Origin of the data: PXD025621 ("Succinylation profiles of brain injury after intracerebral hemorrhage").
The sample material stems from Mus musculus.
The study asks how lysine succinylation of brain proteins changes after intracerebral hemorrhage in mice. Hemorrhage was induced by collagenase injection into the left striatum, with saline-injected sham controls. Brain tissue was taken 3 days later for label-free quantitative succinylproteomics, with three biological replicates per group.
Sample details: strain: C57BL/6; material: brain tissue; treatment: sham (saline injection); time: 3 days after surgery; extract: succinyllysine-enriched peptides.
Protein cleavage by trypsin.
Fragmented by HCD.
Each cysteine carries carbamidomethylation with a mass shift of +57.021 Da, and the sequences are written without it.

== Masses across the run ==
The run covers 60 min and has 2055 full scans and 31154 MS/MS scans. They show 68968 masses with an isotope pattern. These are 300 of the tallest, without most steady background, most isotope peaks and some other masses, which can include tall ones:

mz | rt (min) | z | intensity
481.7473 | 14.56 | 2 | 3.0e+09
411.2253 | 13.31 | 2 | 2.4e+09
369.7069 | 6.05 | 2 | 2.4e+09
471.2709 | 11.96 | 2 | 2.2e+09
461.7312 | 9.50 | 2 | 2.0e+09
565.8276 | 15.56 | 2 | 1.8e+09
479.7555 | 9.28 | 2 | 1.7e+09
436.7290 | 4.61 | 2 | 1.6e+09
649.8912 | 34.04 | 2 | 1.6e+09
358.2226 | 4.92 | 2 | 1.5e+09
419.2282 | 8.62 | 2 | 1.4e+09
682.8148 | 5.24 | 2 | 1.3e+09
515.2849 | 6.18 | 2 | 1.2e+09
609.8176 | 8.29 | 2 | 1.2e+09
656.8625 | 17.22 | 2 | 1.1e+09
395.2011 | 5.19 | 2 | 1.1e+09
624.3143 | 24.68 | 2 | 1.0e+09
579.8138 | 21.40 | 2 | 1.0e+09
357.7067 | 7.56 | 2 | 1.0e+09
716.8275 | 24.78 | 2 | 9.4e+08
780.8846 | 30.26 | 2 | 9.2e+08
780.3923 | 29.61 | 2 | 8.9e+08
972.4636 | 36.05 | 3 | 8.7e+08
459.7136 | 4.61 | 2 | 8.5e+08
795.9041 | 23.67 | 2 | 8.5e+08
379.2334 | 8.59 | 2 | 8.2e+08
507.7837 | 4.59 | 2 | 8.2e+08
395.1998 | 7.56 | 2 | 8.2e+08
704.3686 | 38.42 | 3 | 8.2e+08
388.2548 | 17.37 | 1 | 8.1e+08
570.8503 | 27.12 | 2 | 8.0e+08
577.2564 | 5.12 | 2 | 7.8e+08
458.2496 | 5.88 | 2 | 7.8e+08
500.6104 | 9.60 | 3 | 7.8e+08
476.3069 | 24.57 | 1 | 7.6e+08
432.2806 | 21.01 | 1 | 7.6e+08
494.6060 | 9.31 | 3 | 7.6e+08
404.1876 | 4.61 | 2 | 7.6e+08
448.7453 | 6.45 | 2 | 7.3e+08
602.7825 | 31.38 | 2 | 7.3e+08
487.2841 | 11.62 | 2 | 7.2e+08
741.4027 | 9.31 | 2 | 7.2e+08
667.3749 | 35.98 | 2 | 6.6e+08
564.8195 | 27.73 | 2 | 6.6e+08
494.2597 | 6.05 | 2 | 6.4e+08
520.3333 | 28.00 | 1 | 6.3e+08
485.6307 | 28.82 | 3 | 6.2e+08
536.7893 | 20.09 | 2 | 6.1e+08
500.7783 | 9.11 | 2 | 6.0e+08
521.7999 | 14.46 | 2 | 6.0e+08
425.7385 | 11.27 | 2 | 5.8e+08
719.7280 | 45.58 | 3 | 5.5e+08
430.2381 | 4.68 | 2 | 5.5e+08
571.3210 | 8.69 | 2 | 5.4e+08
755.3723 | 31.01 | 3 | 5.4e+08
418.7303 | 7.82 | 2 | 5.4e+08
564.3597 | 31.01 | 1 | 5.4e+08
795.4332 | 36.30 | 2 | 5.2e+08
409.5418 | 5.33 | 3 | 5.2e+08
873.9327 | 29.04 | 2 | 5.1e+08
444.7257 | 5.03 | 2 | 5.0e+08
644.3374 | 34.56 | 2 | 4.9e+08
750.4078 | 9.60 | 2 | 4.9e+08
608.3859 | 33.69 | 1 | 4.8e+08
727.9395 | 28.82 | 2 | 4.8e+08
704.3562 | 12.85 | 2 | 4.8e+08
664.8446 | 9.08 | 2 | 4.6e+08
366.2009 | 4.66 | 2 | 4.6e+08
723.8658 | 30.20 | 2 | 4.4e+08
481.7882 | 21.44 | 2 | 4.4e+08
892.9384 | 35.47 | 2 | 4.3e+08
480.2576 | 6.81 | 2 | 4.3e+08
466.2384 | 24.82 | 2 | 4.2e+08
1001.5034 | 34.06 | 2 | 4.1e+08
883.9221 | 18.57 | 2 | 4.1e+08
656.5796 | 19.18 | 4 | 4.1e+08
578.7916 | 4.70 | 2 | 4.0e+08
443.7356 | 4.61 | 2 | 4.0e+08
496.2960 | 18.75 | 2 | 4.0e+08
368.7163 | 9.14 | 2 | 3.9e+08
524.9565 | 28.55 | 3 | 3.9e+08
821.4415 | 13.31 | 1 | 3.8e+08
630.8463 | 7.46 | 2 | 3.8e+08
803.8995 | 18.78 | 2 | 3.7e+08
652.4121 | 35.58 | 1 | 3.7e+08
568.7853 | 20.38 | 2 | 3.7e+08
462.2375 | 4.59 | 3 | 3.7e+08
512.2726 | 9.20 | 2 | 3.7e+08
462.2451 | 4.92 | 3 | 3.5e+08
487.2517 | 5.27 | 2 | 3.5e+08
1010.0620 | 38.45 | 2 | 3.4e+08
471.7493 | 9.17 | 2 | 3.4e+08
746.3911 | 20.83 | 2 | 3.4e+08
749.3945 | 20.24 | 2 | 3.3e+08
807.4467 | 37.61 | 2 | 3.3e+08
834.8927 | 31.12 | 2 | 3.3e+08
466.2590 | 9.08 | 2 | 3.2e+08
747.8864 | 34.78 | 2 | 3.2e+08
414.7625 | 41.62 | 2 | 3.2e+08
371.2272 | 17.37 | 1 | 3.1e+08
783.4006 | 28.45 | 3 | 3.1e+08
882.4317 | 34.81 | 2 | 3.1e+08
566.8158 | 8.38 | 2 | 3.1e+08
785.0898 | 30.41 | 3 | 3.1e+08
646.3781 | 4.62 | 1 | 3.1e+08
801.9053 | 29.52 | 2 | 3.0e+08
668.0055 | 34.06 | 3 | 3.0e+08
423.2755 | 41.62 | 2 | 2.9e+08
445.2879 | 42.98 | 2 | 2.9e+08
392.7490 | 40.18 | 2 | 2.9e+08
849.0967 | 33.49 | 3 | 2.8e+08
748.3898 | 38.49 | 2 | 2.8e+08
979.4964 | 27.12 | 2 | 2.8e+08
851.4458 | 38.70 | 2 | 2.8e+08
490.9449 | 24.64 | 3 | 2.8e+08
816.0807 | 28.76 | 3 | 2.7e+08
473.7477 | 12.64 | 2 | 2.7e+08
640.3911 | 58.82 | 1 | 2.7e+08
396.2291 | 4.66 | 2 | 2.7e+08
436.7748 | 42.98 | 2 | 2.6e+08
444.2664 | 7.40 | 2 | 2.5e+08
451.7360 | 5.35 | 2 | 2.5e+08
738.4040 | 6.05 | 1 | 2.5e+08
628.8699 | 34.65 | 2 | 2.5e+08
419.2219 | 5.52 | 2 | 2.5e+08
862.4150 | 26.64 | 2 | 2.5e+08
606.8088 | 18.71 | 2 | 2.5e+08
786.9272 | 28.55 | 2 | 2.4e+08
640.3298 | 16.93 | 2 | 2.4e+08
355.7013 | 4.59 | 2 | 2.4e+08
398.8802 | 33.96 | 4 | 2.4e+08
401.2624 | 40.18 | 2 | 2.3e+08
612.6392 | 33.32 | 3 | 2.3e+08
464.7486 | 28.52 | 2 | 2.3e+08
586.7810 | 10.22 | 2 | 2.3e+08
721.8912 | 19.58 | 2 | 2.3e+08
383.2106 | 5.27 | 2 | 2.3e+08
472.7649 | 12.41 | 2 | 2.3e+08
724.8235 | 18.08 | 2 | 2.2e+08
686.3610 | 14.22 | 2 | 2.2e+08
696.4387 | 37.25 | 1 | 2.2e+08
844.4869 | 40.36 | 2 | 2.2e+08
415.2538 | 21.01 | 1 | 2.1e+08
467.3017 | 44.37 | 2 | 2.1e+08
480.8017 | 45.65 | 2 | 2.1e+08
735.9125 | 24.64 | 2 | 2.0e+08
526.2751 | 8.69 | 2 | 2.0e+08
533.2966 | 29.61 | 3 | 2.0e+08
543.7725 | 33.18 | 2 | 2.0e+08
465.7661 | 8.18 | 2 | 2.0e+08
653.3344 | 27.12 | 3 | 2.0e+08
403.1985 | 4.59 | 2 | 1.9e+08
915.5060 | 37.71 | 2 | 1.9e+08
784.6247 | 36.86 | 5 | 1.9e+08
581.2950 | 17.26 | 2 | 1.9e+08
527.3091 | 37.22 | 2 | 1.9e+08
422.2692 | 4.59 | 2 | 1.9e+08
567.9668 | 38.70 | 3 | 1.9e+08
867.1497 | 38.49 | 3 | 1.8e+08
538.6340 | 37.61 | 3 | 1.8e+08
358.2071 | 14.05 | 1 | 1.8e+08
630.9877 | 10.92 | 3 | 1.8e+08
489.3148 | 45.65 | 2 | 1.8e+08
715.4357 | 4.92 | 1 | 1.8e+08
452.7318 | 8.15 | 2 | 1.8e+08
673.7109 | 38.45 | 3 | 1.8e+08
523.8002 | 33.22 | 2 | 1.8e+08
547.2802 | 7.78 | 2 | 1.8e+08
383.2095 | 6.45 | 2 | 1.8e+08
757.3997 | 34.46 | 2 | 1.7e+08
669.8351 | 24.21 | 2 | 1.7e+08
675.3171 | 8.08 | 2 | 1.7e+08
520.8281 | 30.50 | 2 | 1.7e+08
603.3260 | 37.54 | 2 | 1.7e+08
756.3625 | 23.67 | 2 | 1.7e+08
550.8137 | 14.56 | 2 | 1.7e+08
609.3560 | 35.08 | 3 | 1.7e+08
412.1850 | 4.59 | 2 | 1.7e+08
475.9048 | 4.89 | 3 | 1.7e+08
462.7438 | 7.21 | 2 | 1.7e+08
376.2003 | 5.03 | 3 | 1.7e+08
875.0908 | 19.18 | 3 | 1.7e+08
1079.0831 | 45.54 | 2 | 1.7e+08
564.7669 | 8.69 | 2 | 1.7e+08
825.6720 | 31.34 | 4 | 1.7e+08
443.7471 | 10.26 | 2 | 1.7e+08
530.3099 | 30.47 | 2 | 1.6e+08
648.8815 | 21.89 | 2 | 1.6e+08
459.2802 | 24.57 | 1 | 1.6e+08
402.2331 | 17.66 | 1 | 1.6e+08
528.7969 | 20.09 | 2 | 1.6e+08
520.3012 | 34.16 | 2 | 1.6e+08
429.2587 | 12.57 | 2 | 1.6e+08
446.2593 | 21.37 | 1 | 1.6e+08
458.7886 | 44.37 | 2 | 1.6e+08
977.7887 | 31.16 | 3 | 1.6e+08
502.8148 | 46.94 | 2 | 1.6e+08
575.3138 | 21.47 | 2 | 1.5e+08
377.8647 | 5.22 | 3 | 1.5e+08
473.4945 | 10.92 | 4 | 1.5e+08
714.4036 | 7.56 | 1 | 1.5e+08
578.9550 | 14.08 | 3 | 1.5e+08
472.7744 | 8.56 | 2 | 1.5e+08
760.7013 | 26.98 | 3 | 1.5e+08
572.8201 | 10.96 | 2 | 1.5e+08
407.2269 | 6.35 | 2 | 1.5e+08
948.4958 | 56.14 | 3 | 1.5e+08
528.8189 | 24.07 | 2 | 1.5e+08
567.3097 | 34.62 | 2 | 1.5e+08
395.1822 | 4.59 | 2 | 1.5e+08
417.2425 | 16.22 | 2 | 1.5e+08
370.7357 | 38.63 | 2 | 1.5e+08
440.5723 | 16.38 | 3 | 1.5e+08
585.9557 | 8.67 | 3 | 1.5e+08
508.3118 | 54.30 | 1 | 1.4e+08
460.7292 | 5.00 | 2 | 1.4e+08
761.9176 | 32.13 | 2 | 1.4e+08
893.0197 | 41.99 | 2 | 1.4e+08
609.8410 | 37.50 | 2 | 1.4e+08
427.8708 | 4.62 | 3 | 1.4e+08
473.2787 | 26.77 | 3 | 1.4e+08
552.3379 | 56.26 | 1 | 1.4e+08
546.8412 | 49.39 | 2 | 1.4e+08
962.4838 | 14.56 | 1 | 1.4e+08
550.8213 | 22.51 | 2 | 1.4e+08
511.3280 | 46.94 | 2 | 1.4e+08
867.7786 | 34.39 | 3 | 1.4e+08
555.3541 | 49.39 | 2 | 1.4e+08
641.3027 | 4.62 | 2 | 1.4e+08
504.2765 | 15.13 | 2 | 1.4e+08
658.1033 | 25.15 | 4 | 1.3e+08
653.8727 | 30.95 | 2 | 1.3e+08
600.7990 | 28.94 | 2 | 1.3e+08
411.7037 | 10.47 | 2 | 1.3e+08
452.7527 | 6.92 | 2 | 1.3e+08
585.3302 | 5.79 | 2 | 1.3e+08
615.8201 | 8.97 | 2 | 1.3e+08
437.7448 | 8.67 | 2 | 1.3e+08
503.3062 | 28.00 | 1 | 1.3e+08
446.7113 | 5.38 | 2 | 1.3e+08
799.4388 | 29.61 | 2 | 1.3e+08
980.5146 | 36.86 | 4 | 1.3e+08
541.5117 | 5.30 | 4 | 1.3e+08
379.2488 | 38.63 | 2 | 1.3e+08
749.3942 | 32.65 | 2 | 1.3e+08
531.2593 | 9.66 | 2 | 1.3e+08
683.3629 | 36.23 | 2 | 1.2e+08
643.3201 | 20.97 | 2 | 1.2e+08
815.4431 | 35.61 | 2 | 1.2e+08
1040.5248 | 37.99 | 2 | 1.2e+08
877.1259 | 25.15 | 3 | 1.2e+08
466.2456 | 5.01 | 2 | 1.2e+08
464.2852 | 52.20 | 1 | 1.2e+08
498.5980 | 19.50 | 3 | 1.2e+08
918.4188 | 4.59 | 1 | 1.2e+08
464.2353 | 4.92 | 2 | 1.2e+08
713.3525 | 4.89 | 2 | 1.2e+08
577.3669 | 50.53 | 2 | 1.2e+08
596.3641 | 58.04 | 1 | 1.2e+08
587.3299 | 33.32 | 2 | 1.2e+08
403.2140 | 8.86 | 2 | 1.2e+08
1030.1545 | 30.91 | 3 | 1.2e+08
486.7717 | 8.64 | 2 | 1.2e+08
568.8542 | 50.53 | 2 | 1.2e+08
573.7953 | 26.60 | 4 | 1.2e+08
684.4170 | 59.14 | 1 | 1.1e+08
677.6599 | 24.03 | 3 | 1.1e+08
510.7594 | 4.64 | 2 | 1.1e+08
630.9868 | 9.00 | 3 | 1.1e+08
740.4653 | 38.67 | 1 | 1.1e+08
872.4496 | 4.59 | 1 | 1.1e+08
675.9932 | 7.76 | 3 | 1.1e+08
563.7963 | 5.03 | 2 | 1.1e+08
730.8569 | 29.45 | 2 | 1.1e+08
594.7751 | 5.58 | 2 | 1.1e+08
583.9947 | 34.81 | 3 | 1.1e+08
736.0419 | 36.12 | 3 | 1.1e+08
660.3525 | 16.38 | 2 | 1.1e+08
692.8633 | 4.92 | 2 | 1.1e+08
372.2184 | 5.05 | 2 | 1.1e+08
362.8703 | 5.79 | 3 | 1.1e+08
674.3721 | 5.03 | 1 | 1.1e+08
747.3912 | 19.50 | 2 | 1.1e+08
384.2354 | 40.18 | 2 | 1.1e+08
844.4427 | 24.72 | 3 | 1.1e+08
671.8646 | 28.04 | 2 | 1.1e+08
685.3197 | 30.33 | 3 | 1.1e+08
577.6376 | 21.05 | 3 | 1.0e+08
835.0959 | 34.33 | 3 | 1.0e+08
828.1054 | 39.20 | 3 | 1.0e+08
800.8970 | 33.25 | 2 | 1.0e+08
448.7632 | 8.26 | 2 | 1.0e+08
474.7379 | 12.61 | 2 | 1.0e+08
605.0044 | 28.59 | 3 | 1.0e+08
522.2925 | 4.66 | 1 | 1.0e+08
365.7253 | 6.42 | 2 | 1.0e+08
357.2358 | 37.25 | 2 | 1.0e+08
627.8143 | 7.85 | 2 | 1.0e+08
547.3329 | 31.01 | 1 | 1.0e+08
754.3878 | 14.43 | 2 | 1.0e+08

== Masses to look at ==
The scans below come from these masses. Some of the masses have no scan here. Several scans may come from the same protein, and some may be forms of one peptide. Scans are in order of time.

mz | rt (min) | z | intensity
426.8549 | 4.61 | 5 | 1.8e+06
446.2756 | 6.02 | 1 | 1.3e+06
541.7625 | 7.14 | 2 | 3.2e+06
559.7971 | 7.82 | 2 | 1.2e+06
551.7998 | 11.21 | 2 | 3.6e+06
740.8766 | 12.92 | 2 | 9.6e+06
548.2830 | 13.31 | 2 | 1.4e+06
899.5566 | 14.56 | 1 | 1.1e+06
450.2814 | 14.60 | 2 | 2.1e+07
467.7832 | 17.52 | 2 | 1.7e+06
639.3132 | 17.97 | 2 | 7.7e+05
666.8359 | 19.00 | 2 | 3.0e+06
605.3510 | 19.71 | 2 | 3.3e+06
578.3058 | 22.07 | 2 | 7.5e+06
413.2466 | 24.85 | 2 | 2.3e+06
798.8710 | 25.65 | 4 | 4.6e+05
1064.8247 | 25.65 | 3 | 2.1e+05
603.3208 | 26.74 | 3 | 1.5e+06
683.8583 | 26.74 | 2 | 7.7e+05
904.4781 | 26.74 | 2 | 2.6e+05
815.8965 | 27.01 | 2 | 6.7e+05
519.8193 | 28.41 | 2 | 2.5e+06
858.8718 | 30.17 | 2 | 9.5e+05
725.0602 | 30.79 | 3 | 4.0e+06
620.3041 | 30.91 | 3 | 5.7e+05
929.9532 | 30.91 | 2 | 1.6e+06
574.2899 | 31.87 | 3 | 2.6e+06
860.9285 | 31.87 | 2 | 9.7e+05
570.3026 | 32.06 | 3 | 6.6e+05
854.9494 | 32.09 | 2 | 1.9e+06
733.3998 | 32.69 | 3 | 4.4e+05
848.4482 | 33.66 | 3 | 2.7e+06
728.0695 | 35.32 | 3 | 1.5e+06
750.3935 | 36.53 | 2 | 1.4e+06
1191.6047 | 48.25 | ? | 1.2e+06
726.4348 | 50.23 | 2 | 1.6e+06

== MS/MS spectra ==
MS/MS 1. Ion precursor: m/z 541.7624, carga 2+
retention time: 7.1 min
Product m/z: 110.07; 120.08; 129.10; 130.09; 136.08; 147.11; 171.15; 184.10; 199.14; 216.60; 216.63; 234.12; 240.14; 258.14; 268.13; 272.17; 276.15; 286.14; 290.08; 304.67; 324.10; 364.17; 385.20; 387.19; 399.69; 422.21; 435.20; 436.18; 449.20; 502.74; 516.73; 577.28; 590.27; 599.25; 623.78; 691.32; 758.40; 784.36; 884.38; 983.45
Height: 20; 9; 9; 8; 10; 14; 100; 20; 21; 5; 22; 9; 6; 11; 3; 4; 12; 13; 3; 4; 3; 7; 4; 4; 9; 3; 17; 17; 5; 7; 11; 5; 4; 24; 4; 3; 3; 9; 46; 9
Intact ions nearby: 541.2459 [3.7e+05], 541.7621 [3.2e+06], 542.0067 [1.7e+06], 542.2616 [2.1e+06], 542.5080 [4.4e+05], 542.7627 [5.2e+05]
Marked peaks: 171.15 is a2, 884.38 is y6, 599.25 is y4, 199.14 is b2, 436.18 is y3, 147.11 is y1, 286.14 is int(GK[+100.0160]), 276.15 is y2, 258.14 is y2-H2O, 136.08 is imm(Y), 129.10 is y1-H2O, 983.45 is y7, 130.09 is y1-NH3, 449.20 is int(GK[+100.0160]Y), 290.08 is int(CE), 324.10 is int(YC)
Top candidate: VVGK[+100.0160]YCEK, probability 99%

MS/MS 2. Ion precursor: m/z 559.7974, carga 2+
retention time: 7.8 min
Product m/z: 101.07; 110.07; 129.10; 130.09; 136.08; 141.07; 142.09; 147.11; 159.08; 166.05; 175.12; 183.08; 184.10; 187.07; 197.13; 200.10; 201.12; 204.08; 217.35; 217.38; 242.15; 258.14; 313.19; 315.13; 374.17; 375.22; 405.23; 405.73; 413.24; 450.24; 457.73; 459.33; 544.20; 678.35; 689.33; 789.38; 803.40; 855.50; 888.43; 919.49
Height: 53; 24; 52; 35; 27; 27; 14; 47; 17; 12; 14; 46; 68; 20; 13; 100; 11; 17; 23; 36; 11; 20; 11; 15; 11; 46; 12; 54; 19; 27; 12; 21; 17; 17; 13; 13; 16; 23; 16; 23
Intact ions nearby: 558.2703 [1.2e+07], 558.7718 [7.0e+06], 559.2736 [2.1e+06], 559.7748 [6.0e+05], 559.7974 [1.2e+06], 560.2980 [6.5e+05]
Marked peaks: 200.10 is b2, 101.07 is imm(Q), 129.10 is y1-H2O, 147.11 is y1, 183.08 is b2-NH3, 130.09 is y1-NH3, 450.24 is y4, 855.50 is y7-CH4SO, 919.49 is y7, 678.35 is y5, 789.38 is y6-NH3, 313.19 is b3
Top candidate: AQLQK[+100.0160]GM[+15.9949]VK, probability 99%

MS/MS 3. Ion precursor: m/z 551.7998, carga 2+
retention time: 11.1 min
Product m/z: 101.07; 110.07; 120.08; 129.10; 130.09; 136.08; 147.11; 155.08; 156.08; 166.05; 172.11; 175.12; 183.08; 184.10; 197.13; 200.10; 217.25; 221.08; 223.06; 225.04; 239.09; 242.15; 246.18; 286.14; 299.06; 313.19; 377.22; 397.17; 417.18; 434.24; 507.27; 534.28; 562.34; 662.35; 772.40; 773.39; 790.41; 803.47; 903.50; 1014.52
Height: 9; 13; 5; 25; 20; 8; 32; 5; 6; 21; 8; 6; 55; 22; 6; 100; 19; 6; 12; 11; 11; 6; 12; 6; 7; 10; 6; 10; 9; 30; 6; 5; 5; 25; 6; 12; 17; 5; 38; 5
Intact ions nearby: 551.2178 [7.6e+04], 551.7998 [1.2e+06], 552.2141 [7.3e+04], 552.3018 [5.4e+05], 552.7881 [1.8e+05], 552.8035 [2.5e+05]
Against scan 2, the neutral mass is about 16.00 Da lighter. The peaks in common include that scan's b2, b3 and y1. Shifted by that mass: that scan's y4 to 434.24, y5 to 662.35, y7 to 903.50.
Marked peaks: 200.10 is b2, 183.08 is b2-NH3, 903.50 is y7, 147.11 is y1, 434.24 is y4, 662.35 is y5, 129.10 is y1-H2O, 130.09 is y1-NH3, 790.41 is y6, 246.18 is y2, 773.39 is y6-NH3, 313.19 is b3, 417.18 is int(K[+100.0160]GM), 101.07 is imm(Q), 172.11 is a2, 242.15 is int(QL), 377.22 is y3, 286.14 is int(K[+100.0160]G), 1014.52 is y8-NH3
Top candidate: AQLQK[+100.0160]GMVK, probability 99%

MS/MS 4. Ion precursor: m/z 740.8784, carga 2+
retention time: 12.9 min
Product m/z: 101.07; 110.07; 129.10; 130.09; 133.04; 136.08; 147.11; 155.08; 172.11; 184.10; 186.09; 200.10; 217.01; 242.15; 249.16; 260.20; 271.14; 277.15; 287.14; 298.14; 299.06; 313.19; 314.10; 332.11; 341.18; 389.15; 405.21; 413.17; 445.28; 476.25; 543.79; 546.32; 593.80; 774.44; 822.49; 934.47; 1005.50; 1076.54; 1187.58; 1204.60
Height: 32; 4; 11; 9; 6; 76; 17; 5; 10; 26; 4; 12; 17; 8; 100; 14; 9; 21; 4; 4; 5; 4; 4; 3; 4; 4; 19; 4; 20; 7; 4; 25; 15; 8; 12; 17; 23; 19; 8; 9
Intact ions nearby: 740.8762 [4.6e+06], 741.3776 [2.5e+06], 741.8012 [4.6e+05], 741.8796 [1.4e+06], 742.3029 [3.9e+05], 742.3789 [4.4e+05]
Marked peaks: 249.16 is a2, 136.08 is imm(Y), 101.07 is imm(Q), 546.32 is y5, 1005.50 is y8, 277.15 is b2, 445.28 is y4, 1076.54 is y9, 405.21 is b3, 934.47 is y7, 147.11 is y1, 593.80 is y10-H2O^2, 260.20 is y2, 200.10 is int(QA), 129.10 is y1-H2O, 172.11 is int(QA-CO), 271.14 is int(QAA), 130.09 is y1-NH3, 1204.60 is y10, 1187.58 is y10-NH3, 774.44 is y6, 242.15 is int(IQ), 476.25 is b4, 133.04 is imm(C(cam)), 313.19 is int(IQA), 389.15 is int(CK[+100.0160]), 186.09 is int(GQ), 287.14 is int(TGQ)
Top candidate: YIQAACK[+100.0160]TGQIK, probability 99%

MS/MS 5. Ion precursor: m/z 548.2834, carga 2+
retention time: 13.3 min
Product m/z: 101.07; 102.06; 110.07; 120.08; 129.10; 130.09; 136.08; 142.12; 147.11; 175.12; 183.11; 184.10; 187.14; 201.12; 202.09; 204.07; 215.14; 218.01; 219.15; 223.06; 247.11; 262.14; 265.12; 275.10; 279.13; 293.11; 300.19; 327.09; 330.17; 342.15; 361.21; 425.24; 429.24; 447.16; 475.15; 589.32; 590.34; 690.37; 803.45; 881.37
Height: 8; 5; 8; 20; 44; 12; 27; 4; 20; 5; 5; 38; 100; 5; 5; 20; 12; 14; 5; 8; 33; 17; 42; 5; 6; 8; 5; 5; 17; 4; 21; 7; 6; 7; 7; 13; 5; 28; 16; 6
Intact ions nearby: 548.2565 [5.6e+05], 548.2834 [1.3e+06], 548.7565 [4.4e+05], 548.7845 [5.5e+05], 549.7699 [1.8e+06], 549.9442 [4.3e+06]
Marked peaks: 129.10 is y1-H2O, 265.12 is a2, 690.37 is y5, 136.08 is imm(Y), 361.21 is y3, 147.11 is y1, 262.14 is y2, 803.45 is y6, 589.32 is y4, 130.09 is y1-NH3, 293.11 is b2, 429.24 is int(TK[+100.0160]V), 275.10 is b2-H2O, 102.06 is a1
Top candidate: EYLTK[+100.0160]VDK, probability 99%

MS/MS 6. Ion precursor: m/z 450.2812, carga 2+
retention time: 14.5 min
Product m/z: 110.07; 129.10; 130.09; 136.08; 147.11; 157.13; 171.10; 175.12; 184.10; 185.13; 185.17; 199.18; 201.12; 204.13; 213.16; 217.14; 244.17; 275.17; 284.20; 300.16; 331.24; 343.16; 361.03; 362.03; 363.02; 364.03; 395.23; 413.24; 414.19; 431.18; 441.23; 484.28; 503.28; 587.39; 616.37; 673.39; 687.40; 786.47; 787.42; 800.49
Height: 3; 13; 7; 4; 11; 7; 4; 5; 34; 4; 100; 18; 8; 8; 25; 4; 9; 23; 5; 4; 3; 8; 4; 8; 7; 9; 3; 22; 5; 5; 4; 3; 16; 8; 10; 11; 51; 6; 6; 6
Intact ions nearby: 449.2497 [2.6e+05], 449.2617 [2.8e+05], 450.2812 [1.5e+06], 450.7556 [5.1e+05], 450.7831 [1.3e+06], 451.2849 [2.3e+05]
Marked peaks: 185.17 is a2, 687.40 is y6, 213.16 is b2, 275.17 is y3, 413.24 is int(ALK[+100.0160]), 503.28 is y4, 129.10 is y1-H2O, 147.11 is y1, 616.37 is y5, 204.13 is y2, 130.09 is y1-NH3, 157.13 is int(IA-CO), 800.49 is y7, 284.20 is b3, 185.13 is int(IA), 300.16 is int(K[+100.0160]A), 484.28 is int(ALK[+100.0160]A)
Top candidate: VIALK[+100.0160]AGK, probability 99%

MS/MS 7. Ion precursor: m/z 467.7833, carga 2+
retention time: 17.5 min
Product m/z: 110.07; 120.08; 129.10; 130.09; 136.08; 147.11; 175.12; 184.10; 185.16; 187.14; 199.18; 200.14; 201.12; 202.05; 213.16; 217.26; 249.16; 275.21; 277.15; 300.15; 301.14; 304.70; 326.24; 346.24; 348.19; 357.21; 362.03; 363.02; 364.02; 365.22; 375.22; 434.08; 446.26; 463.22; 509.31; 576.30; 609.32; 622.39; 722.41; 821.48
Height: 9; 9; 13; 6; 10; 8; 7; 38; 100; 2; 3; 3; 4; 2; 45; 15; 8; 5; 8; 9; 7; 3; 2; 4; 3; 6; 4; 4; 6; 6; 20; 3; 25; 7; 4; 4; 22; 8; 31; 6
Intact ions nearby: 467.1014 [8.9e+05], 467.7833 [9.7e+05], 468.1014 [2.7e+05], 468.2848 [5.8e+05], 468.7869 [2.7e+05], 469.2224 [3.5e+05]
Marked peaks: 185.16 is a2, 213.16 is b2, 722.41 is y5, 446.26 is y3, 609.32 is y4, 375.22 is y2, 129.10 is y1-H2O, 136.08 is imm(Y), 300.15 is int(AK[+100.0160]), 277.15 is int(LY), 249.16 is int(LY-CO), 147.11 is y1, 463.22 is int(YAK[+100.0160]), 821.48 is y6, 357.21 is y2-H2O, 130.09 is y1-NH3, 576.30 is int(LYAK[+100.0160]), 348.19 is int(LYA), 326.24 is b3
Top candidate: IVLYAK[+100.0160]K, probability 99%

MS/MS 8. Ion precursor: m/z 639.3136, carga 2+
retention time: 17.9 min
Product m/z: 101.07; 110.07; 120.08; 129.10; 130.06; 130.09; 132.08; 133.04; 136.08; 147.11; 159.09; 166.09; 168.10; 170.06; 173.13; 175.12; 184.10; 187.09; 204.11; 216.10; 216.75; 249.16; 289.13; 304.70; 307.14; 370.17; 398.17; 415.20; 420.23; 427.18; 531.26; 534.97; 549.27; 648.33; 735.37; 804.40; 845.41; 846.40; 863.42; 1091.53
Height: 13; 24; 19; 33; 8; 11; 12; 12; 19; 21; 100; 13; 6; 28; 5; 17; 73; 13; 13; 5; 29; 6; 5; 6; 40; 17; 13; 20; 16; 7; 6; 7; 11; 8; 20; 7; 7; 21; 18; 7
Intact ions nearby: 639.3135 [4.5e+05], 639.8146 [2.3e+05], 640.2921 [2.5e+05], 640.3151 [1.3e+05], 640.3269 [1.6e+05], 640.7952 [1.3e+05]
Marked peaks: 159.09 is imm(W), 307.14 is y2, 129.10 is y1-H2O, 147.11 is y1, 846.40 is y7-NH3, 735.37 is y6, 415.20 is b2, 863.42 is y7, 420.23 is y3, 101.07 is imm(Q), 398.17 is b2-NH3, 133.04 is imm(C(cam)), 130.09 is y1-NH3, 549.27 is y4, 648.33 is y5, 1091.53 is y8, 845.41 is y7-H2O, 531.26 is y4-H2O, 289.13 is y2-H2O, 216.10 is int(QS)
Top candidate: WK[+100.0160]QSVELCK, probability 99%

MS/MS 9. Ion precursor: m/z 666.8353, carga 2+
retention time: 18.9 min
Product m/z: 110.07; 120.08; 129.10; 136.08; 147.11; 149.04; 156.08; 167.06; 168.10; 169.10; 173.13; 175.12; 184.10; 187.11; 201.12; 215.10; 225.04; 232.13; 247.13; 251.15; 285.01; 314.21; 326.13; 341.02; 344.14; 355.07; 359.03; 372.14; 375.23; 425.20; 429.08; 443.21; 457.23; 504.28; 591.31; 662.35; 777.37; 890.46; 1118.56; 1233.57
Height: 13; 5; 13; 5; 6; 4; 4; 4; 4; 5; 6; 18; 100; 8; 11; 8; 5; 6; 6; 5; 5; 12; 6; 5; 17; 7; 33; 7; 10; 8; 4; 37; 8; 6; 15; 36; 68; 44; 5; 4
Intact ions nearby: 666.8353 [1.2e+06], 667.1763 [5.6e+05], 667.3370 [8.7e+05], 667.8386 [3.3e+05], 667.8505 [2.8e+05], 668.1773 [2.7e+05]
Marked peaks: 777.37 is y7, 890.46 is y8, 443.21 is b3, 662.35 is y6, 175.12 is y1, 344.14 is int(DK[+100.0160]), 591.31 is y5, 201.12 is int(SL), 375.23 is y3, 457.23 is int(DK[+100.0160]L), 215.10 is b2, 425.20 is b3-H2O, 187.11 is a2, 504.28 is y4, 173.13 is int(SL-CO), 1118.56 is y9
Top candidate: VDK[+100.0160]LDASESLR, probability 99%

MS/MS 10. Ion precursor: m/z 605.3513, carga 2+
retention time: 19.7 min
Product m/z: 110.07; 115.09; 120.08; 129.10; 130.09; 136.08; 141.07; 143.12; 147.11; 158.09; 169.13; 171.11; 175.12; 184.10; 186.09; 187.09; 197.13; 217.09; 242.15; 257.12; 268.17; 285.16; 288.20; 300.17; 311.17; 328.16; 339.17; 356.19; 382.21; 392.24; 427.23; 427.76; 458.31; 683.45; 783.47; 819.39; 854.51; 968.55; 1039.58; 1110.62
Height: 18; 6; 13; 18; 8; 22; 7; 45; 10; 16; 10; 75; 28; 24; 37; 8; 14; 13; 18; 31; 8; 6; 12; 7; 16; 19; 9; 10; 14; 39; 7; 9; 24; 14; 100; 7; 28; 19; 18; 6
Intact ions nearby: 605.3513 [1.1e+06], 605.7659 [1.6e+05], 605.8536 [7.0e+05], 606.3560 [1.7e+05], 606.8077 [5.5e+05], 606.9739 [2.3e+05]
Marked peaks: 783.47 is y6, 171.11 is b2, 143.12 is a2, 392.24 is y6^2, 186.09 is int(AN), 257.12 is int(AAN), 175.12 is y1, 854.51 is y7, 458.31 is y4, 968.55 is y8, 328.16 is int(AANA), 242.15 is b3, 1039.58 is y9, 158.09 is y1-NH3, 288.20 is y2, 356.19 is b4, 339.17 is b4-NH3, 427.76 is y7^2, 427.23 is b5, 1110.62 is y10
Top candidate: VAANAPK[+100.0160]GILR, probability 99%

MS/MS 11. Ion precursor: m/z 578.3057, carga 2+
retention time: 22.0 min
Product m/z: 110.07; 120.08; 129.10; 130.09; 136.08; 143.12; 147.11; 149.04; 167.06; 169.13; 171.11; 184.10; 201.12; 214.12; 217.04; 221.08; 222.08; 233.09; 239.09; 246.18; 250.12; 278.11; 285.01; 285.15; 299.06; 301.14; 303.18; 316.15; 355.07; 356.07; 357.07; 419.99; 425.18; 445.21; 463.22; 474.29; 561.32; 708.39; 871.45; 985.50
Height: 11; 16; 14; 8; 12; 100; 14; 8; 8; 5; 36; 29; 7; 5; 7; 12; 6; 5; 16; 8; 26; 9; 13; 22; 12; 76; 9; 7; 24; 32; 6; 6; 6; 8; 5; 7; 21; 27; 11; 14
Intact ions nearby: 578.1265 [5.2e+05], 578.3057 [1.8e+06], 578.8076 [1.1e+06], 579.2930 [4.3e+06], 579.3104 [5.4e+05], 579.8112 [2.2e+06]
Marked peaks: 143.12 is a2, 171.11 is b2, 708.39 is y5, 250.12 is int(NY-CO), 285.15 is b3, 561.32 is y4, 120.08 is imm(F), 985.50 is y7, 129.10 is y1-H2O, 147.11 is y1, 136.08 is imm(Y), 871.45 is y6, 278.11 is int(NY), 130.09 is y1-NH3, 246.18 is y2, 445.21 is int(FSK[+100.0160]-H2O), 474.29 is y3, 316.15 is int(SK[+100.0160]), 425.18 is int(NYF), 463.22 is int(FSK[+100.0160]), 214.12 is int(VN)
Top candidate: AVNYFSK[+100.0160]VK, probability 99%

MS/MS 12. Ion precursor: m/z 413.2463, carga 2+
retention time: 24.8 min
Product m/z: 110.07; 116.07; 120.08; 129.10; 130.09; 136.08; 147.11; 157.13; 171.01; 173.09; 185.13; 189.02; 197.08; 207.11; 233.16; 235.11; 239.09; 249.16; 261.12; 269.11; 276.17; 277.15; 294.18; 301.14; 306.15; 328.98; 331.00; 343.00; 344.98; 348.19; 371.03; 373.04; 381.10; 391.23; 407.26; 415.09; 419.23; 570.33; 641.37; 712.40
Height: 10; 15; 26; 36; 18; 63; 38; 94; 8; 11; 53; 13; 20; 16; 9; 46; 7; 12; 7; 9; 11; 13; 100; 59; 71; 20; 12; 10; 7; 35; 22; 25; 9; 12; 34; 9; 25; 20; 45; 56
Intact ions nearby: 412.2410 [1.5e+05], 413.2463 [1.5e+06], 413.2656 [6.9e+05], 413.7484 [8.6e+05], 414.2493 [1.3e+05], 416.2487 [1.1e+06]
Marked peaks: 294.18 is y2, 157.13 is a2, 306.15 is int(AAY), 136.08 is imm(Y), 712.40 is y6, 185.13 is b2, 235.11 is int(AY), 641.37 is y5, 147.11 is y1, 129.10 is y1-H2O, 348.19 is y6-NH3^2, 407.26 is y3, 120.08 is imm(F), 419.23 is b4, 570.33 is y4, 130.09 is y1-NH3, 207.11 is int(AY-CO), 277.15 is y2-NH3, 391.23 is a4, 276.17 is y2-H2O
Top candidate: IAAYLFK, probability 99%

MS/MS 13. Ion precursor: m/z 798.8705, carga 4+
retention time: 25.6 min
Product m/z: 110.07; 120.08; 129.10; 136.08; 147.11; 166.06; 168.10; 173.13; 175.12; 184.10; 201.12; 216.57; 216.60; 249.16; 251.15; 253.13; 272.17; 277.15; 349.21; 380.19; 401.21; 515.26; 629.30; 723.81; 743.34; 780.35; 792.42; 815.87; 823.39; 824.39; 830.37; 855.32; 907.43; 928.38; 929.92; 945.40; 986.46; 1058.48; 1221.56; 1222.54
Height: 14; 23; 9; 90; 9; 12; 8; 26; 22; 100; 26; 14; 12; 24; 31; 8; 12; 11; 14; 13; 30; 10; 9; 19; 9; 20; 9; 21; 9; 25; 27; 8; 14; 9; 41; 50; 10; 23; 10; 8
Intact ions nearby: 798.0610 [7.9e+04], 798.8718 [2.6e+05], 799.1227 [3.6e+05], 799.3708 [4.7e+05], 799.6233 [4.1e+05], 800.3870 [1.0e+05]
Marked peaks: 136.08 is imm(Y), 945.40 is y8, 929.92 is b16^2, 251.15 is b2, 401.21 is y3, 830.37 is y7, 249.16 is int(IY-CO), 1058.48 is y9, 175.12 is y1, 815.87 is b15^2, 780.35 is b14^2, 723.81 is b13^2, 110.07 is imm(H), 380.19 is b3, 277.15 is int(IY), 986.46 is b17^2, 1221.56 is y10, 515.26 is y4, 629.30 is y5, 928.38 is y8-NH3, 743.34 is y6, 855.32 is b7
Top candidate: IHEGCEEPATHNALAK[+100.0160]IYIDSNNNPER, probability 99%

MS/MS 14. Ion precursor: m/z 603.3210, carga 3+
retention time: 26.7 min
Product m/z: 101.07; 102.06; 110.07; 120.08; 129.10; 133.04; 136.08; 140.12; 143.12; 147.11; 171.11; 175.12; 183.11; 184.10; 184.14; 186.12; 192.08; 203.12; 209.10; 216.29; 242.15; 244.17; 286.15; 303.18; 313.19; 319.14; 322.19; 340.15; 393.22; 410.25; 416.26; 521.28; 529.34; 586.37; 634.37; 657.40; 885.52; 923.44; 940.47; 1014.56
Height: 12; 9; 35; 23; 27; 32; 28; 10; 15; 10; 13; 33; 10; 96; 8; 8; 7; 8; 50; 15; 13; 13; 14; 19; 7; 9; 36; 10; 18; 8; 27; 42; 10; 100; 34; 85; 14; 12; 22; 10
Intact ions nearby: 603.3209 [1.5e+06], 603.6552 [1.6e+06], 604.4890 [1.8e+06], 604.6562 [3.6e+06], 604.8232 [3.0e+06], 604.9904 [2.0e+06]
Marked peaks: 586.37 is y5, 657.40 is y6, 209.10 is b2, 521.28 is b5, 322.19 is b3, 110.07 is imm(H), 634.37 is b6, 175.12 is y1, 133.04 is imm(C(cam)), 416.26 is y3, 303.18 is y2, 393.22 is b4, 143.12 is int(GL-CO), 885.52 is y7, 286.15 is y2-NH3, 171.11 is int(GL), 242.15 is int(QL), 101.07 is imm(Q), 923.44 is b8, 529.34 is y4, 1014.56 is y8, 102.06 is imm(E), 313.19 is int(IAQ)
Top candidate: AHIAQLCEK[+100.0160]AGLLQR, probability 99%

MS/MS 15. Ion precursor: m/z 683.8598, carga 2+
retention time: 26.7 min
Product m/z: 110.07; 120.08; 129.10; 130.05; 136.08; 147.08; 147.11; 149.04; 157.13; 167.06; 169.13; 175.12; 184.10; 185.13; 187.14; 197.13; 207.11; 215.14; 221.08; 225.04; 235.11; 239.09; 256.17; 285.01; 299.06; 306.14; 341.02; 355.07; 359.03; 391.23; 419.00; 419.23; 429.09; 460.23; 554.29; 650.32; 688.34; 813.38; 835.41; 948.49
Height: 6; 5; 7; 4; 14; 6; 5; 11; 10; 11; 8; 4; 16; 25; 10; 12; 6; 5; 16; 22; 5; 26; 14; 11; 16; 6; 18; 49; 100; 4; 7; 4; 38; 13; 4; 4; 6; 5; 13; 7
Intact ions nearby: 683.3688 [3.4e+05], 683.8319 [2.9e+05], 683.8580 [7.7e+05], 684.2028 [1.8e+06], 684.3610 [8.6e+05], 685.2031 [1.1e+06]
Compared with scan 12, the neutral mass is about 541.23 Da heavier. Shared peaks include that scan's b2 and b4. Shifted by that mass: that scan's y1 to 688.34 (y5 here), y2 to 835.41 (y6 here), y3 to 948.49 (y7 here).
Marked peaks: 185.13 is b2, 136.08 is imm(Y), 256.17 is b3, 460.23 is y4, 835.41 is y6, 157.13 is a2, 948.49 is y7, 688.34 is y5, 306.14 is int(AAY), 120.08 is imm(F), 175.12 is y1, 419.23 is b4, 391.23 is a4
Top candidate: IAAYLFK[+100.0160]GNNR, probability 99%

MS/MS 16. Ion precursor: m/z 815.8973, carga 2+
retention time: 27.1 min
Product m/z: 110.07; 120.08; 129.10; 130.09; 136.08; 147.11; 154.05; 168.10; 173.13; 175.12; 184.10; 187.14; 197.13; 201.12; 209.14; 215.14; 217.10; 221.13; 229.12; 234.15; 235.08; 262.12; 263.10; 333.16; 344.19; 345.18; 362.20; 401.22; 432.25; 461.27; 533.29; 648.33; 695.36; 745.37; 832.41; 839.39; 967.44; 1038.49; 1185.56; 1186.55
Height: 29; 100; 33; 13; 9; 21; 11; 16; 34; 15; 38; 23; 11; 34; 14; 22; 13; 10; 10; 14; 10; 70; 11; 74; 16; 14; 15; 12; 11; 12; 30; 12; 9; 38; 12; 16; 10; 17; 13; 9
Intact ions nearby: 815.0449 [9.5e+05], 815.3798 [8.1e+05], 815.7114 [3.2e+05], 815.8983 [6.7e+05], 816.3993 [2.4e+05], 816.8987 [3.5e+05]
Marked peaks: 120.08 is imm(F), 333.16 is b3, 262.12 is b2, 201.12 is y2-NH3, 129.10 is y1-H2O, 147.11 is y1, 1038.49 is y10, 839.39 is y8, 130.09 is y1-NH3, 1185.56 is y11, 967.44 is y9, 136.08 is imm(Y)
Top candidate: FNALFAQGNYSEAAK, probability 99%

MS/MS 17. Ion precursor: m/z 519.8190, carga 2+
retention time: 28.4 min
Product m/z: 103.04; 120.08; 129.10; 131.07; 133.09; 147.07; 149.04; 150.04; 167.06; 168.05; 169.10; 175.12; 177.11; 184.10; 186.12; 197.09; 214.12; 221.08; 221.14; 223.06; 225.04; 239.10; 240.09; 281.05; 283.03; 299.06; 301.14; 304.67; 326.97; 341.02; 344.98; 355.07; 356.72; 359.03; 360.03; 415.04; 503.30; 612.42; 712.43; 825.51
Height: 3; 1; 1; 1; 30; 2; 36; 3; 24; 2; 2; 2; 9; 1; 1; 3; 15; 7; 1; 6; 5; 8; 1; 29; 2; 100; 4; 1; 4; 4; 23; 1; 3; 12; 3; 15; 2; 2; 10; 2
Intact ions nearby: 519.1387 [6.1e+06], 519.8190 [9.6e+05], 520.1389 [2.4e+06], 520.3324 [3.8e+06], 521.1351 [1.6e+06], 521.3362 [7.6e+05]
Marked peaks: 214.12 is b2, 712.43 is y5, 356.72 is y5^2, 197.09 is b2-NH3, 175.12 is y1, 825.51 is y6, 186.12 is a2
Top candidate: VNIPK[+100.0160]VLR, probability 90%

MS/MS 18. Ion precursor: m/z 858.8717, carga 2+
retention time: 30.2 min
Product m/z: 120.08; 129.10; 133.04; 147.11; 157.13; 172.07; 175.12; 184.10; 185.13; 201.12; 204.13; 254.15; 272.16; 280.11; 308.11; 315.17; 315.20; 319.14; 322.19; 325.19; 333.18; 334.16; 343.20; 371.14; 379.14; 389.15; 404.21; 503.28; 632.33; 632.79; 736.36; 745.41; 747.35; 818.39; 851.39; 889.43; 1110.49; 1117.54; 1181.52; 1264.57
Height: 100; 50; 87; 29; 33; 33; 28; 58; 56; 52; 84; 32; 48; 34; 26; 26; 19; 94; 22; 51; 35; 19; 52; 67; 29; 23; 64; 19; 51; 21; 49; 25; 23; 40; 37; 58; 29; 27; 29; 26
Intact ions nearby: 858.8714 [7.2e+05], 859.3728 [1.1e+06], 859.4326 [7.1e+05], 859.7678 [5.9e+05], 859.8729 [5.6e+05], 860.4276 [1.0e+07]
Marked peaks: 120.08 is imm(F), 133.04 is imm(C(cam)), 371.14 is b3-H2O, 201.12 is a2, 736.36 is y5, 851.39 is y6, 1110.49 is y8, 379.14 is int(CFA), 1181.52 is y9, 175.12 is y1, 389.15 is b3, 322.19 is y2
Top candidate: EVCFACVDGK[+100.0160]EFR, probability 99%

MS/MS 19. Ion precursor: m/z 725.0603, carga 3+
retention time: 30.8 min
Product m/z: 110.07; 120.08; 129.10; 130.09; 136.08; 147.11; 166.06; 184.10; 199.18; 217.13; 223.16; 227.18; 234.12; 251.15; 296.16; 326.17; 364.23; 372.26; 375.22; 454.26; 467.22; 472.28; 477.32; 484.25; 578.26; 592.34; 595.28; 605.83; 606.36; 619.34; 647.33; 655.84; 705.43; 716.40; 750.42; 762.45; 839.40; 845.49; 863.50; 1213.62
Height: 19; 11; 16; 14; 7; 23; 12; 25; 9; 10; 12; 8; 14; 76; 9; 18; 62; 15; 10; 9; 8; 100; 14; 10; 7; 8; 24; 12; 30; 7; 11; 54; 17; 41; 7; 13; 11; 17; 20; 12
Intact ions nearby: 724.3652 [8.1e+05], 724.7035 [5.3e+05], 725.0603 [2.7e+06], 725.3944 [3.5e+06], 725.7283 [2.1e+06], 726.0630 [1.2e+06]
Marked peaks: 472.28 is y3, 251.15 is b2, 364.23 is b3, 655.84 is y11^2, 716.40 is y5, 606.36 is b5, 595.28 is int(PPTGNQ), 147.11 is y1, 863.50 is b8, 110.07 is imm(H), 326.17 is int(PK[+100.0160]), 705.43 is b6, 845.49 is b8-H2O, 129.10 is y1-H2O, 130.09 is y1-NH3, 477.32 is b4, 762.45 is b7, 223.16 is a2, 1213.62 is y10, 120.08 is imm(F), 647.33 is y11-NH3^2, 375.22 is y2, 199.18 is int(II-CO), 296.16 is int(TPP), 454.26 is y3-H2O, 467.22 is int(PPTGN), 227.18 is int(II), 619.34 is y4
Top candidate: LHIIEVGTPPTGNQPFPK[+100.0160]K, probability 99%

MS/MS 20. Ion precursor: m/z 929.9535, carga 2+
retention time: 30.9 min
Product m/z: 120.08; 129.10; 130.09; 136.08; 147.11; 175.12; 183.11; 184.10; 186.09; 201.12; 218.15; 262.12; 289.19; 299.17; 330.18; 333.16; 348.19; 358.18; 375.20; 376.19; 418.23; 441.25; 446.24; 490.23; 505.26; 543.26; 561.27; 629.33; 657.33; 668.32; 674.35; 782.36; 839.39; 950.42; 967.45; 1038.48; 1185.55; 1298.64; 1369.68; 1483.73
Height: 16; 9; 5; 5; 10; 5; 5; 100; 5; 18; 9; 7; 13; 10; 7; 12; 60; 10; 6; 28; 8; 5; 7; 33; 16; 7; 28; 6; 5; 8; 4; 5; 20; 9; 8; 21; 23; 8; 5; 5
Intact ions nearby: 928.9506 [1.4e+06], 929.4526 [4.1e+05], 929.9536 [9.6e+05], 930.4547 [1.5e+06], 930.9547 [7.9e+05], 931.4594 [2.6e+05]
Against scan 16, this peptide measures about 228.11 Da heavier. The peaks in common include that scan's y1, y8, y9, y10 and y11. Shifted by that mass: that scan's b2 to 490.23 (b3 here), b3 to 561.27 (b4 here).
Marked peaks: 348.19 is a2, 490.23 is b3, 376.19 is b2, 561.27 is b4, 1185.55 is y11, 1038.48 is y10, 839.39 is y8, 201.12 is a1, 120.08 is imm(F), 505.26 is y5, 289.19 is y3, 333.16 is int(FNA), 358.18 is b2-H2O, 147.11 is y1, 299.17 is int(NAL), 218.15 is y2, 129.10 is y1-H2O, 950.42 is y9-NH3, 1298.64 is y12, 967.45 is y9, 418.23 is y4, 668.32 is y6, 446.24 is int(FNAL), 543.26 is b4-H2O, 262.12 is int(FN), 130.09 is y1-NH3, 136.08 is imm(Y), 186.09 is int(NA), 1483.73 is y14, 782.36 is y7, 657.33 is b5-NH3, 1369.68 is y13, 674.35 is b5
Top candidate: K[+100.0160]FNALFAQGNYSEAAK, probability 99%

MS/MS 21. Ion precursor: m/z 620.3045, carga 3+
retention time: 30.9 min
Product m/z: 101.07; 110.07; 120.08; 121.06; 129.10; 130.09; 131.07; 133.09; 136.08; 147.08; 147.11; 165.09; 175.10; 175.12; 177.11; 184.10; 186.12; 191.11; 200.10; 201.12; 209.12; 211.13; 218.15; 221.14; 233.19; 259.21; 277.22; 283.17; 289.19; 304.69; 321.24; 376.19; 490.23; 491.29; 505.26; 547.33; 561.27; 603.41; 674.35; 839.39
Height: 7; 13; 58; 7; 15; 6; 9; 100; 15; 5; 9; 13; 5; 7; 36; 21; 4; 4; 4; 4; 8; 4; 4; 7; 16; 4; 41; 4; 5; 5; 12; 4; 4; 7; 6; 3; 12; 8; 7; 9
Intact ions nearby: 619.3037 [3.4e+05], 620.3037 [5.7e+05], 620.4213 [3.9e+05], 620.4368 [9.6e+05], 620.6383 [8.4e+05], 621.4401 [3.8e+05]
The same neutral mass as scan 20, in a different charge state and at about the same time. Recurring here: that scan's b3, b4, b5, y1, y2, y3, y5 and y8.
Marked peaks: 120.08 is imm(F), 129.10 is y1-H2O, 136.08 is imm(Y), 561.27 is b4, 839.39 is y8, 147.11 is y1, 101.07 is imm(Q), 674.35 is b5, 505.26 is y5, 130.09 is y1-NH3, 289.19 is y3, 201.12 is a1, 376.19 is b2, 490.23 is b3, 218.15 is y2
Top candidate: K[+100.0160]FNALFAQGNYSEAAK, probability 99%

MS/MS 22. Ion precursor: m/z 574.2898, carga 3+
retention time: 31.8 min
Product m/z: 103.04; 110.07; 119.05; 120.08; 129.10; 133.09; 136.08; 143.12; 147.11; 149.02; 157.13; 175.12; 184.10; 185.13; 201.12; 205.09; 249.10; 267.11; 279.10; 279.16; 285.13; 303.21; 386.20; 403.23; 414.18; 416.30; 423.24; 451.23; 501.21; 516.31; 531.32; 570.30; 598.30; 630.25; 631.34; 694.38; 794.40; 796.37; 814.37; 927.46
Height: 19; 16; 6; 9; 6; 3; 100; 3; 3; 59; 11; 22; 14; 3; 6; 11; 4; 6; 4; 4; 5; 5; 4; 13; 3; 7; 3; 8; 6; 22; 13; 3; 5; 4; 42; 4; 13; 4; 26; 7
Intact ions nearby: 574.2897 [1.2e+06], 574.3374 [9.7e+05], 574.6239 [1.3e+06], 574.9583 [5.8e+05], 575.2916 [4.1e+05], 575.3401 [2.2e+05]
Marked peaks: 136.08 is imm(Y), 631.34 is y4, 814.37 is b7, 175.12 is y1, 516.31 is y3, 110.07 is imm(H), 794.40 is y5, 403.23 is y2, 157.13 is a2, 120.08 is imm(F), 451.23 is b4, 927.46 is b8, 501.21 is int(HFTD), 267.11 is int(EH), 598.30 is b5, 285.13 is int(HF), 279.10 is int(YD), 386.20 is y2-NH3, 249.10 is int(EH-H2O), 185.13 is b2, 570.30 is a5, 423.24 is a4, 414.18 is int(EHF)
Top candidate: ALEHFTDLYDIK[+100.0160]R, probability 99%

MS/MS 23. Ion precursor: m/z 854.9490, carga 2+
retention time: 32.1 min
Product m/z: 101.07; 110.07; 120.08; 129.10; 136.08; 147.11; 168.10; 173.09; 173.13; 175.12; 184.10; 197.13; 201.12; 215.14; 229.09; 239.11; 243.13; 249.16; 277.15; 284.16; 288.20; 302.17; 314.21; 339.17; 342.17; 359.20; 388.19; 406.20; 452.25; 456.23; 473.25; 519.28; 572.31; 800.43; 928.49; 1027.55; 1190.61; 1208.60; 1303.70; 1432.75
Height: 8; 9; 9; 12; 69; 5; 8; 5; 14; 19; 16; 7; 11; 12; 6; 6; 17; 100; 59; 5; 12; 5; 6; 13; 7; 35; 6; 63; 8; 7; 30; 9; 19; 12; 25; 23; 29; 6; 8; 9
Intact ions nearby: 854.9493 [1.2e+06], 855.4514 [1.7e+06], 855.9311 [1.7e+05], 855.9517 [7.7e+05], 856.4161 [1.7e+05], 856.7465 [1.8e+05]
Marked peaks: 249.16 is a2, 136.08 is imm(Y), 406.20 is b3, 277.15 is b2, 359.20 is y3, 473.25 is y4, 1190.61 is y9, 928.49 is y7, 1027.55 is y8, 175.12 is y1, 572.31 is y5, 243.13 is int(IE), 215.14 is int(IE-CO), 800.43 is y6, 1432.75 is y11, 519.28 is b4, 1303.70 is y10, 101.07 is imm(Q), 456.23 is y7-NH3^2, 342.17 is y3-NH3, 388.19 is b3-H2O
Top candidate: YIEIYVQK[+100.0160]VNPSR, probability 99%

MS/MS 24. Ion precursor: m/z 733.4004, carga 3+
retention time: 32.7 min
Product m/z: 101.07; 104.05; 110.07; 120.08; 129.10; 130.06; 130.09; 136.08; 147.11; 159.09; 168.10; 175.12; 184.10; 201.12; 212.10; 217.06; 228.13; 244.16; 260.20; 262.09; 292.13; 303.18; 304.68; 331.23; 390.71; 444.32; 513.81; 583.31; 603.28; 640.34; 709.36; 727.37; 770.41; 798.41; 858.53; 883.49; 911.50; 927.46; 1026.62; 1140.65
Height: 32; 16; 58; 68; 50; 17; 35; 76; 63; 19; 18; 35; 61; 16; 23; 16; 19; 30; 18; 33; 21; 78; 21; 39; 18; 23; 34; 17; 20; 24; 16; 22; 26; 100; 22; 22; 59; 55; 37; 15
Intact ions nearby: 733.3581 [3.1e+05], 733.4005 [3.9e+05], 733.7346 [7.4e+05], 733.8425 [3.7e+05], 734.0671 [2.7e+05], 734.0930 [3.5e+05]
Marked peaks: 798.41 is b8, 147.11 is y1, 911.50 is b9, 129.10 is y1-H2O, 331.23 is y3, 1026.62 is y9, 130.09 is y1-NH3, 175.12 is b3-H2O^2, 513.81 is y9^2, 262.09 is int(M[+15.9949]N), 640.34 is b6, 212.10 is int(NP), 444.32 is y4, 727.37 is b7, 883.49 is a9, 858.53 is y7, 260.20 is y2, 390.71 is b8-H2O^2, 583.31 is int(PASK[+100.0160]V), 104.05 is imm(M), 201.12 is int(IS), 709.36 is b7-H2O
Top candidate: RPISADSAIM[+15.9949]NPASK[+100.0160]VIALK, probability 99%

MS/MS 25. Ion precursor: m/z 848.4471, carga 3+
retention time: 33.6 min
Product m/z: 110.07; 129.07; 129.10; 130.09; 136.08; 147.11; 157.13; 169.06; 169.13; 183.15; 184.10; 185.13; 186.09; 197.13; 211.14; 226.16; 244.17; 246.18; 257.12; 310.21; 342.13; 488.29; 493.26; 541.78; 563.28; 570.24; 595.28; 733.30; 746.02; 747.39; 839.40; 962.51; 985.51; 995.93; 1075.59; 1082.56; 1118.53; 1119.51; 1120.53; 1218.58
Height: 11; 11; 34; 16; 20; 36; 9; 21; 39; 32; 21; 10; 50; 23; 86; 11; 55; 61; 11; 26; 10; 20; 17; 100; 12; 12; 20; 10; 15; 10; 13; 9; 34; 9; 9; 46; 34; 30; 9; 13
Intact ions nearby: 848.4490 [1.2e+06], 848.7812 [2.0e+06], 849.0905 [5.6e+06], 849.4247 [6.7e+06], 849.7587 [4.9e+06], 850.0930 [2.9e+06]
Marked peaks: 541.78 is y10^2, 244.17 is y2, 186.09 is b2, 1082.56 is y10, 147.11 is y1, 985.51 is y9, 129.10 is y1-H2O, 169.06 is b2-NH3, 488.29 is y4, 595.28 is int(PPTGNQ), 493.26 is y9^2, 130.09 is y1-NH3, 110.07 is imm(H), 226.16 is y2-H2O, 257.12 is b3, 129.07 is int(AG), 1075.59 is b10, 962.51 is b9
Top candidate: GQAGGK[+100.0160]LHIIEVGTPPTGNQPFPK, probability 90%

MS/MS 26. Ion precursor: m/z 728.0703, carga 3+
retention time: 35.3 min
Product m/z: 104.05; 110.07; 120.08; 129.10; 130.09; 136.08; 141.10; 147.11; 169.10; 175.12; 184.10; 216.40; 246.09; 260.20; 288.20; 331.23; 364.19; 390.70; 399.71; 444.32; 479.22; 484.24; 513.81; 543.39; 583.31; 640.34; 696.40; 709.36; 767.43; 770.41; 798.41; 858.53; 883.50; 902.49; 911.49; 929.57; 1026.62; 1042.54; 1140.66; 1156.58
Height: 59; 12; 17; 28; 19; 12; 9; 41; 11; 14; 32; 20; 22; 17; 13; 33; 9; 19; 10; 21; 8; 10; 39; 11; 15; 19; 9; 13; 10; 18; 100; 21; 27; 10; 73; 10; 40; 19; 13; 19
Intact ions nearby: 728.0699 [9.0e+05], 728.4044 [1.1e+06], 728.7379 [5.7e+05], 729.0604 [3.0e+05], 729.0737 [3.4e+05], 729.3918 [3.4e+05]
Relative to scan 24, this peptide measures about 15.99 Da lighter. The peaks in common include that scan's b9, y1, y2, y3, y4, y7, y9 and y9^2.
Marked peaks: 798.41 is b8, 911.49 is b9, 104.05 is imm(M), 147.11 is y1, 1026.62 is y9, 513.81 is y9^2, 331.23 is y3, 129.10 is y1-H2O, 883.50 is a9, 246.09 is int(MN), 444.32 is y4, 858.53 is y7, 1042.54 is b10, 130.09 is y1-NH3, 1156.58 is b11, 390.70 is b8-H2O^2, 640.34 is b6, 770.41 is a8, 260.20 is y2, 583.31 is int(PASK[+100.0160]V), 175.12 is b3-H2O^2, 709.36 is b7-H2O, 1140.66 is y10, 169.10 is int(PA), 543.39 is y5, 484.24 is int(PASK[+100.0160]), 929.57 is y8, 399.71 is b8^2, 696.40 is int(PASK[+100.0160]VI), 141.10 is int(PA-CO), 364.19 is b7^2
Top candidate: RPISADSAIMNPASK[+100.0160]VIALK, probability 99%

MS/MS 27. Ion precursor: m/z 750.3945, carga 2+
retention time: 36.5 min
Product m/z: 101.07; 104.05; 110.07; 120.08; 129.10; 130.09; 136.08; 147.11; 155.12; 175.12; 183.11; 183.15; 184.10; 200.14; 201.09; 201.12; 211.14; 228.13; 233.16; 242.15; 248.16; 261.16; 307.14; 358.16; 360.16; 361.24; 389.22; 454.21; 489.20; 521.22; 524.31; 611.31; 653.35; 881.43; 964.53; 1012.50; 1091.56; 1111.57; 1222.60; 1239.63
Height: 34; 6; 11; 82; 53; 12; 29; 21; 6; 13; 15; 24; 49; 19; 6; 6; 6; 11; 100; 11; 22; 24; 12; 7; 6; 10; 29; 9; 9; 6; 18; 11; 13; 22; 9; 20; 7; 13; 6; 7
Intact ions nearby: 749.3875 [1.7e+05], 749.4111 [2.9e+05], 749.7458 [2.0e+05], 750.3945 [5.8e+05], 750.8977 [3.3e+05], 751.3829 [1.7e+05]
Marked peaks: 233.16 is a2, 120.08 is imm(F), 129.10 is y1-H2O, 101.07 is imm(Q), 389.22 is b3, 136.08 is imm(Y), 261.16 is b2, 248.16 is y2, 147.11 is y1, 1012.50 is y7, 200.14 is int(QV-CO), 524.31 is y4, 1111.57 is y8, 653.35 is y5, 130.09 is y1-NH3, 242.15 is int(IQ), 228.13 is int(QV), 611.31 is y9-H2O^2, 361.24 is y3, 489.20 is int(MK[+100.0160]E), 358.16 is int(K[+100.0160]E), 1239.63 is y9, 1222.60 is y9-NH3, 521.22 is int(K[+100.0160]EY), 360.16 is int(MK[+100.0160]), 104.05 is imm(M)
Top candidate: FIQVMK[+100.0160]EYLTK, probability 90%

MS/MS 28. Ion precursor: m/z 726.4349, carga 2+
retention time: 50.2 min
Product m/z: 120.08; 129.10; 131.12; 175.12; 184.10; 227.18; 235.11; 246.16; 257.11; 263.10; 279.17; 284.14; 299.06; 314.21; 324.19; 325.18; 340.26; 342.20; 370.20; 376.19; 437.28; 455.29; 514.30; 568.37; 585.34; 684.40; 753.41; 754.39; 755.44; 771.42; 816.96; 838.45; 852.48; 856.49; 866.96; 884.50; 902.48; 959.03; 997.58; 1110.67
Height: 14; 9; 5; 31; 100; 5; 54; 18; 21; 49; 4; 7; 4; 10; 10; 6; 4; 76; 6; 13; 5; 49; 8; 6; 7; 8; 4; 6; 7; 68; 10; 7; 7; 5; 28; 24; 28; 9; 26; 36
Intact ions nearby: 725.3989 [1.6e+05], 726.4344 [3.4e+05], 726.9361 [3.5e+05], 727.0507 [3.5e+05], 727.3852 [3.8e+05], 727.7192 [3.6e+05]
Marked peaks: 342.20 is b2, 771.42 is y6, 455.29 is b3, 1110.67 is y9, 175.12 is y1, 997.58 is y8, 884.50 is y7, 246.16 is y2, 324.19 is b2-H2O, 314.21 is a2, 284.14 is int(PW), 568.37 is b4, 754.39 is y6-NH3, 437.28 is b3-H2O, 227.18 is int(LL), 340.26 is int(LLL), 753.41 is y6-H2O
Top candidate: LK[+100.0160]LLLPWLEAR, probability 99%

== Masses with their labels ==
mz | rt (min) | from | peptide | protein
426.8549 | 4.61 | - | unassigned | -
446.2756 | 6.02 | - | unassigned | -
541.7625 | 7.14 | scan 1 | VVGK[+100.0160]YCEK | Cltc
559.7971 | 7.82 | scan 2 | AQLQK[+100.0160]GM[+15.9949]VK | Cltc
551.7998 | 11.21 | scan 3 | AQLQK[+100.0160]GMVK | Cltc
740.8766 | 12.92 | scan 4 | YIQAACK[+100.0160]TGQIK | Cltc
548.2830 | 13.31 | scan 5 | EYLTK[+100.0160]VDK | Cltc
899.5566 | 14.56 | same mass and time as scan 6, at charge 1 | VIALK[+100.0160]AGK | Cltc
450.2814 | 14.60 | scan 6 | VIALK[+100.0160]AGK | Cltc
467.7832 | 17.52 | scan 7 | IVLYAK[+100.0160]K | Cltc
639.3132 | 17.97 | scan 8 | WK[+100.0160]QSVELCK | Cltc
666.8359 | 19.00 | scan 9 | VDK[+100.0160]LDASESLR | Cltc
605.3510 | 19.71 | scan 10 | VAANAPK[+100.0160]GILR | Cltc
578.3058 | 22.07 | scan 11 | AVNYFSK[+100.0160]VK | Cltc
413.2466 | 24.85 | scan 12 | IAAYLFK | Cltc
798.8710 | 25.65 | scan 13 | IHEGCEEPATHNALAK[+100.0160]IYIDSNNNPER | Cltc
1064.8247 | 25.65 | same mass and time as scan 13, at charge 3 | IHEGCEEPATHNALAK[+100.0160]IYIDSNNNPER | Cltc
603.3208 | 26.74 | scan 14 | AHIAQLCEK[+100.0160]AGLLQR | Cltc
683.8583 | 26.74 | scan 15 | IAAYLFK[+100.0160]GNNR | Cltc
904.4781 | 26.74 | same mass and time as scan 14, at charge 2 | AHIAQLCEK[+100.0160]AGLLQR | Cltc
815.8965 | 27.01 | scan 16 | FNALFAQGNYSEAAK | Cltc
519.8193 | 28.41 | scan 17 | VNIPK[+100.0160]VLR | Cltc
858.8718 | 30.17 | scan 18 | EVCFACVDGK[+100.0160]EFR | Cltc
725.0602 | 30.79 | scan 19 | LHIIEVGTPPTGNQPFPK[+100.0160]K | Cltc
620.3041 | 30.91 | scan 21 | K[+100.0160]FNALFAQGNYSEAAK | Cltc
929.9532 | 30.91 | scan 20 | K[+100.0160]FNALFAQGNYSEAAK | Cltc
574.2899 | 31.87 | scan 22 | ALEHFTDLYDIK[+100.0160]R | Cltc
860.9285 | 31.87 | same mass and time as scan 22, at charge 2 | ALEHFTDLYDIK[+100.0160]R | Cltc
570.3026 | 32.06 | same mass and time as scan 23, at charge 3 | YIEIYVQK[+100.0160]VNPSR | Cltc
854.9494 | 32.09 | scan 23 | YIEIYVQK[+100.0160]VNPSR | Cltc
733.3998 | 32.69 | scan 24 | RPISADSAIM[+15.9949]NPASK[+100.0160]VIALK | Cltc
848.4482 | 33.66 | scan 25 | GQAGGK[+100.0160]LHIIEVGTPPTGNQPFPK | Cltc
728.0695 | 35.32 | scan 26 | RPISADSAIMNPASK[+100.0160]VIALK | Cltc
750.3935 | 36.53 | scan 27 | FIQVMK[+100.0160]EYLTK | Cltc
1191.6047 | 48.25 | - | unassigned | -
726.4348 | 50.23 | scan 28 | LK[+100.0160]LLLPWLEAR | Cltc

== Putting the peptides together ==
- Scans 1, 2, 3, 4, 5, 6, 7, 8, 9, 10, 11, 12, 13, 14, 15, 16, 17, 18, 19, 20, 21, 22, 23, 24, 25, 26, 27 and 28: 25 peptides of Clathrin heavy chain 1 (Cltc, Q68FD5). These scans cover residues 64-86, 222-246, 367-393, 501-507, 611-638, 731-742, 799-811, 855-892, 904-911, 1114-1122, 1255-1267, 1343-1350, 1435-1443, 1510-1529 and 1599-1620 of its 1675 residues.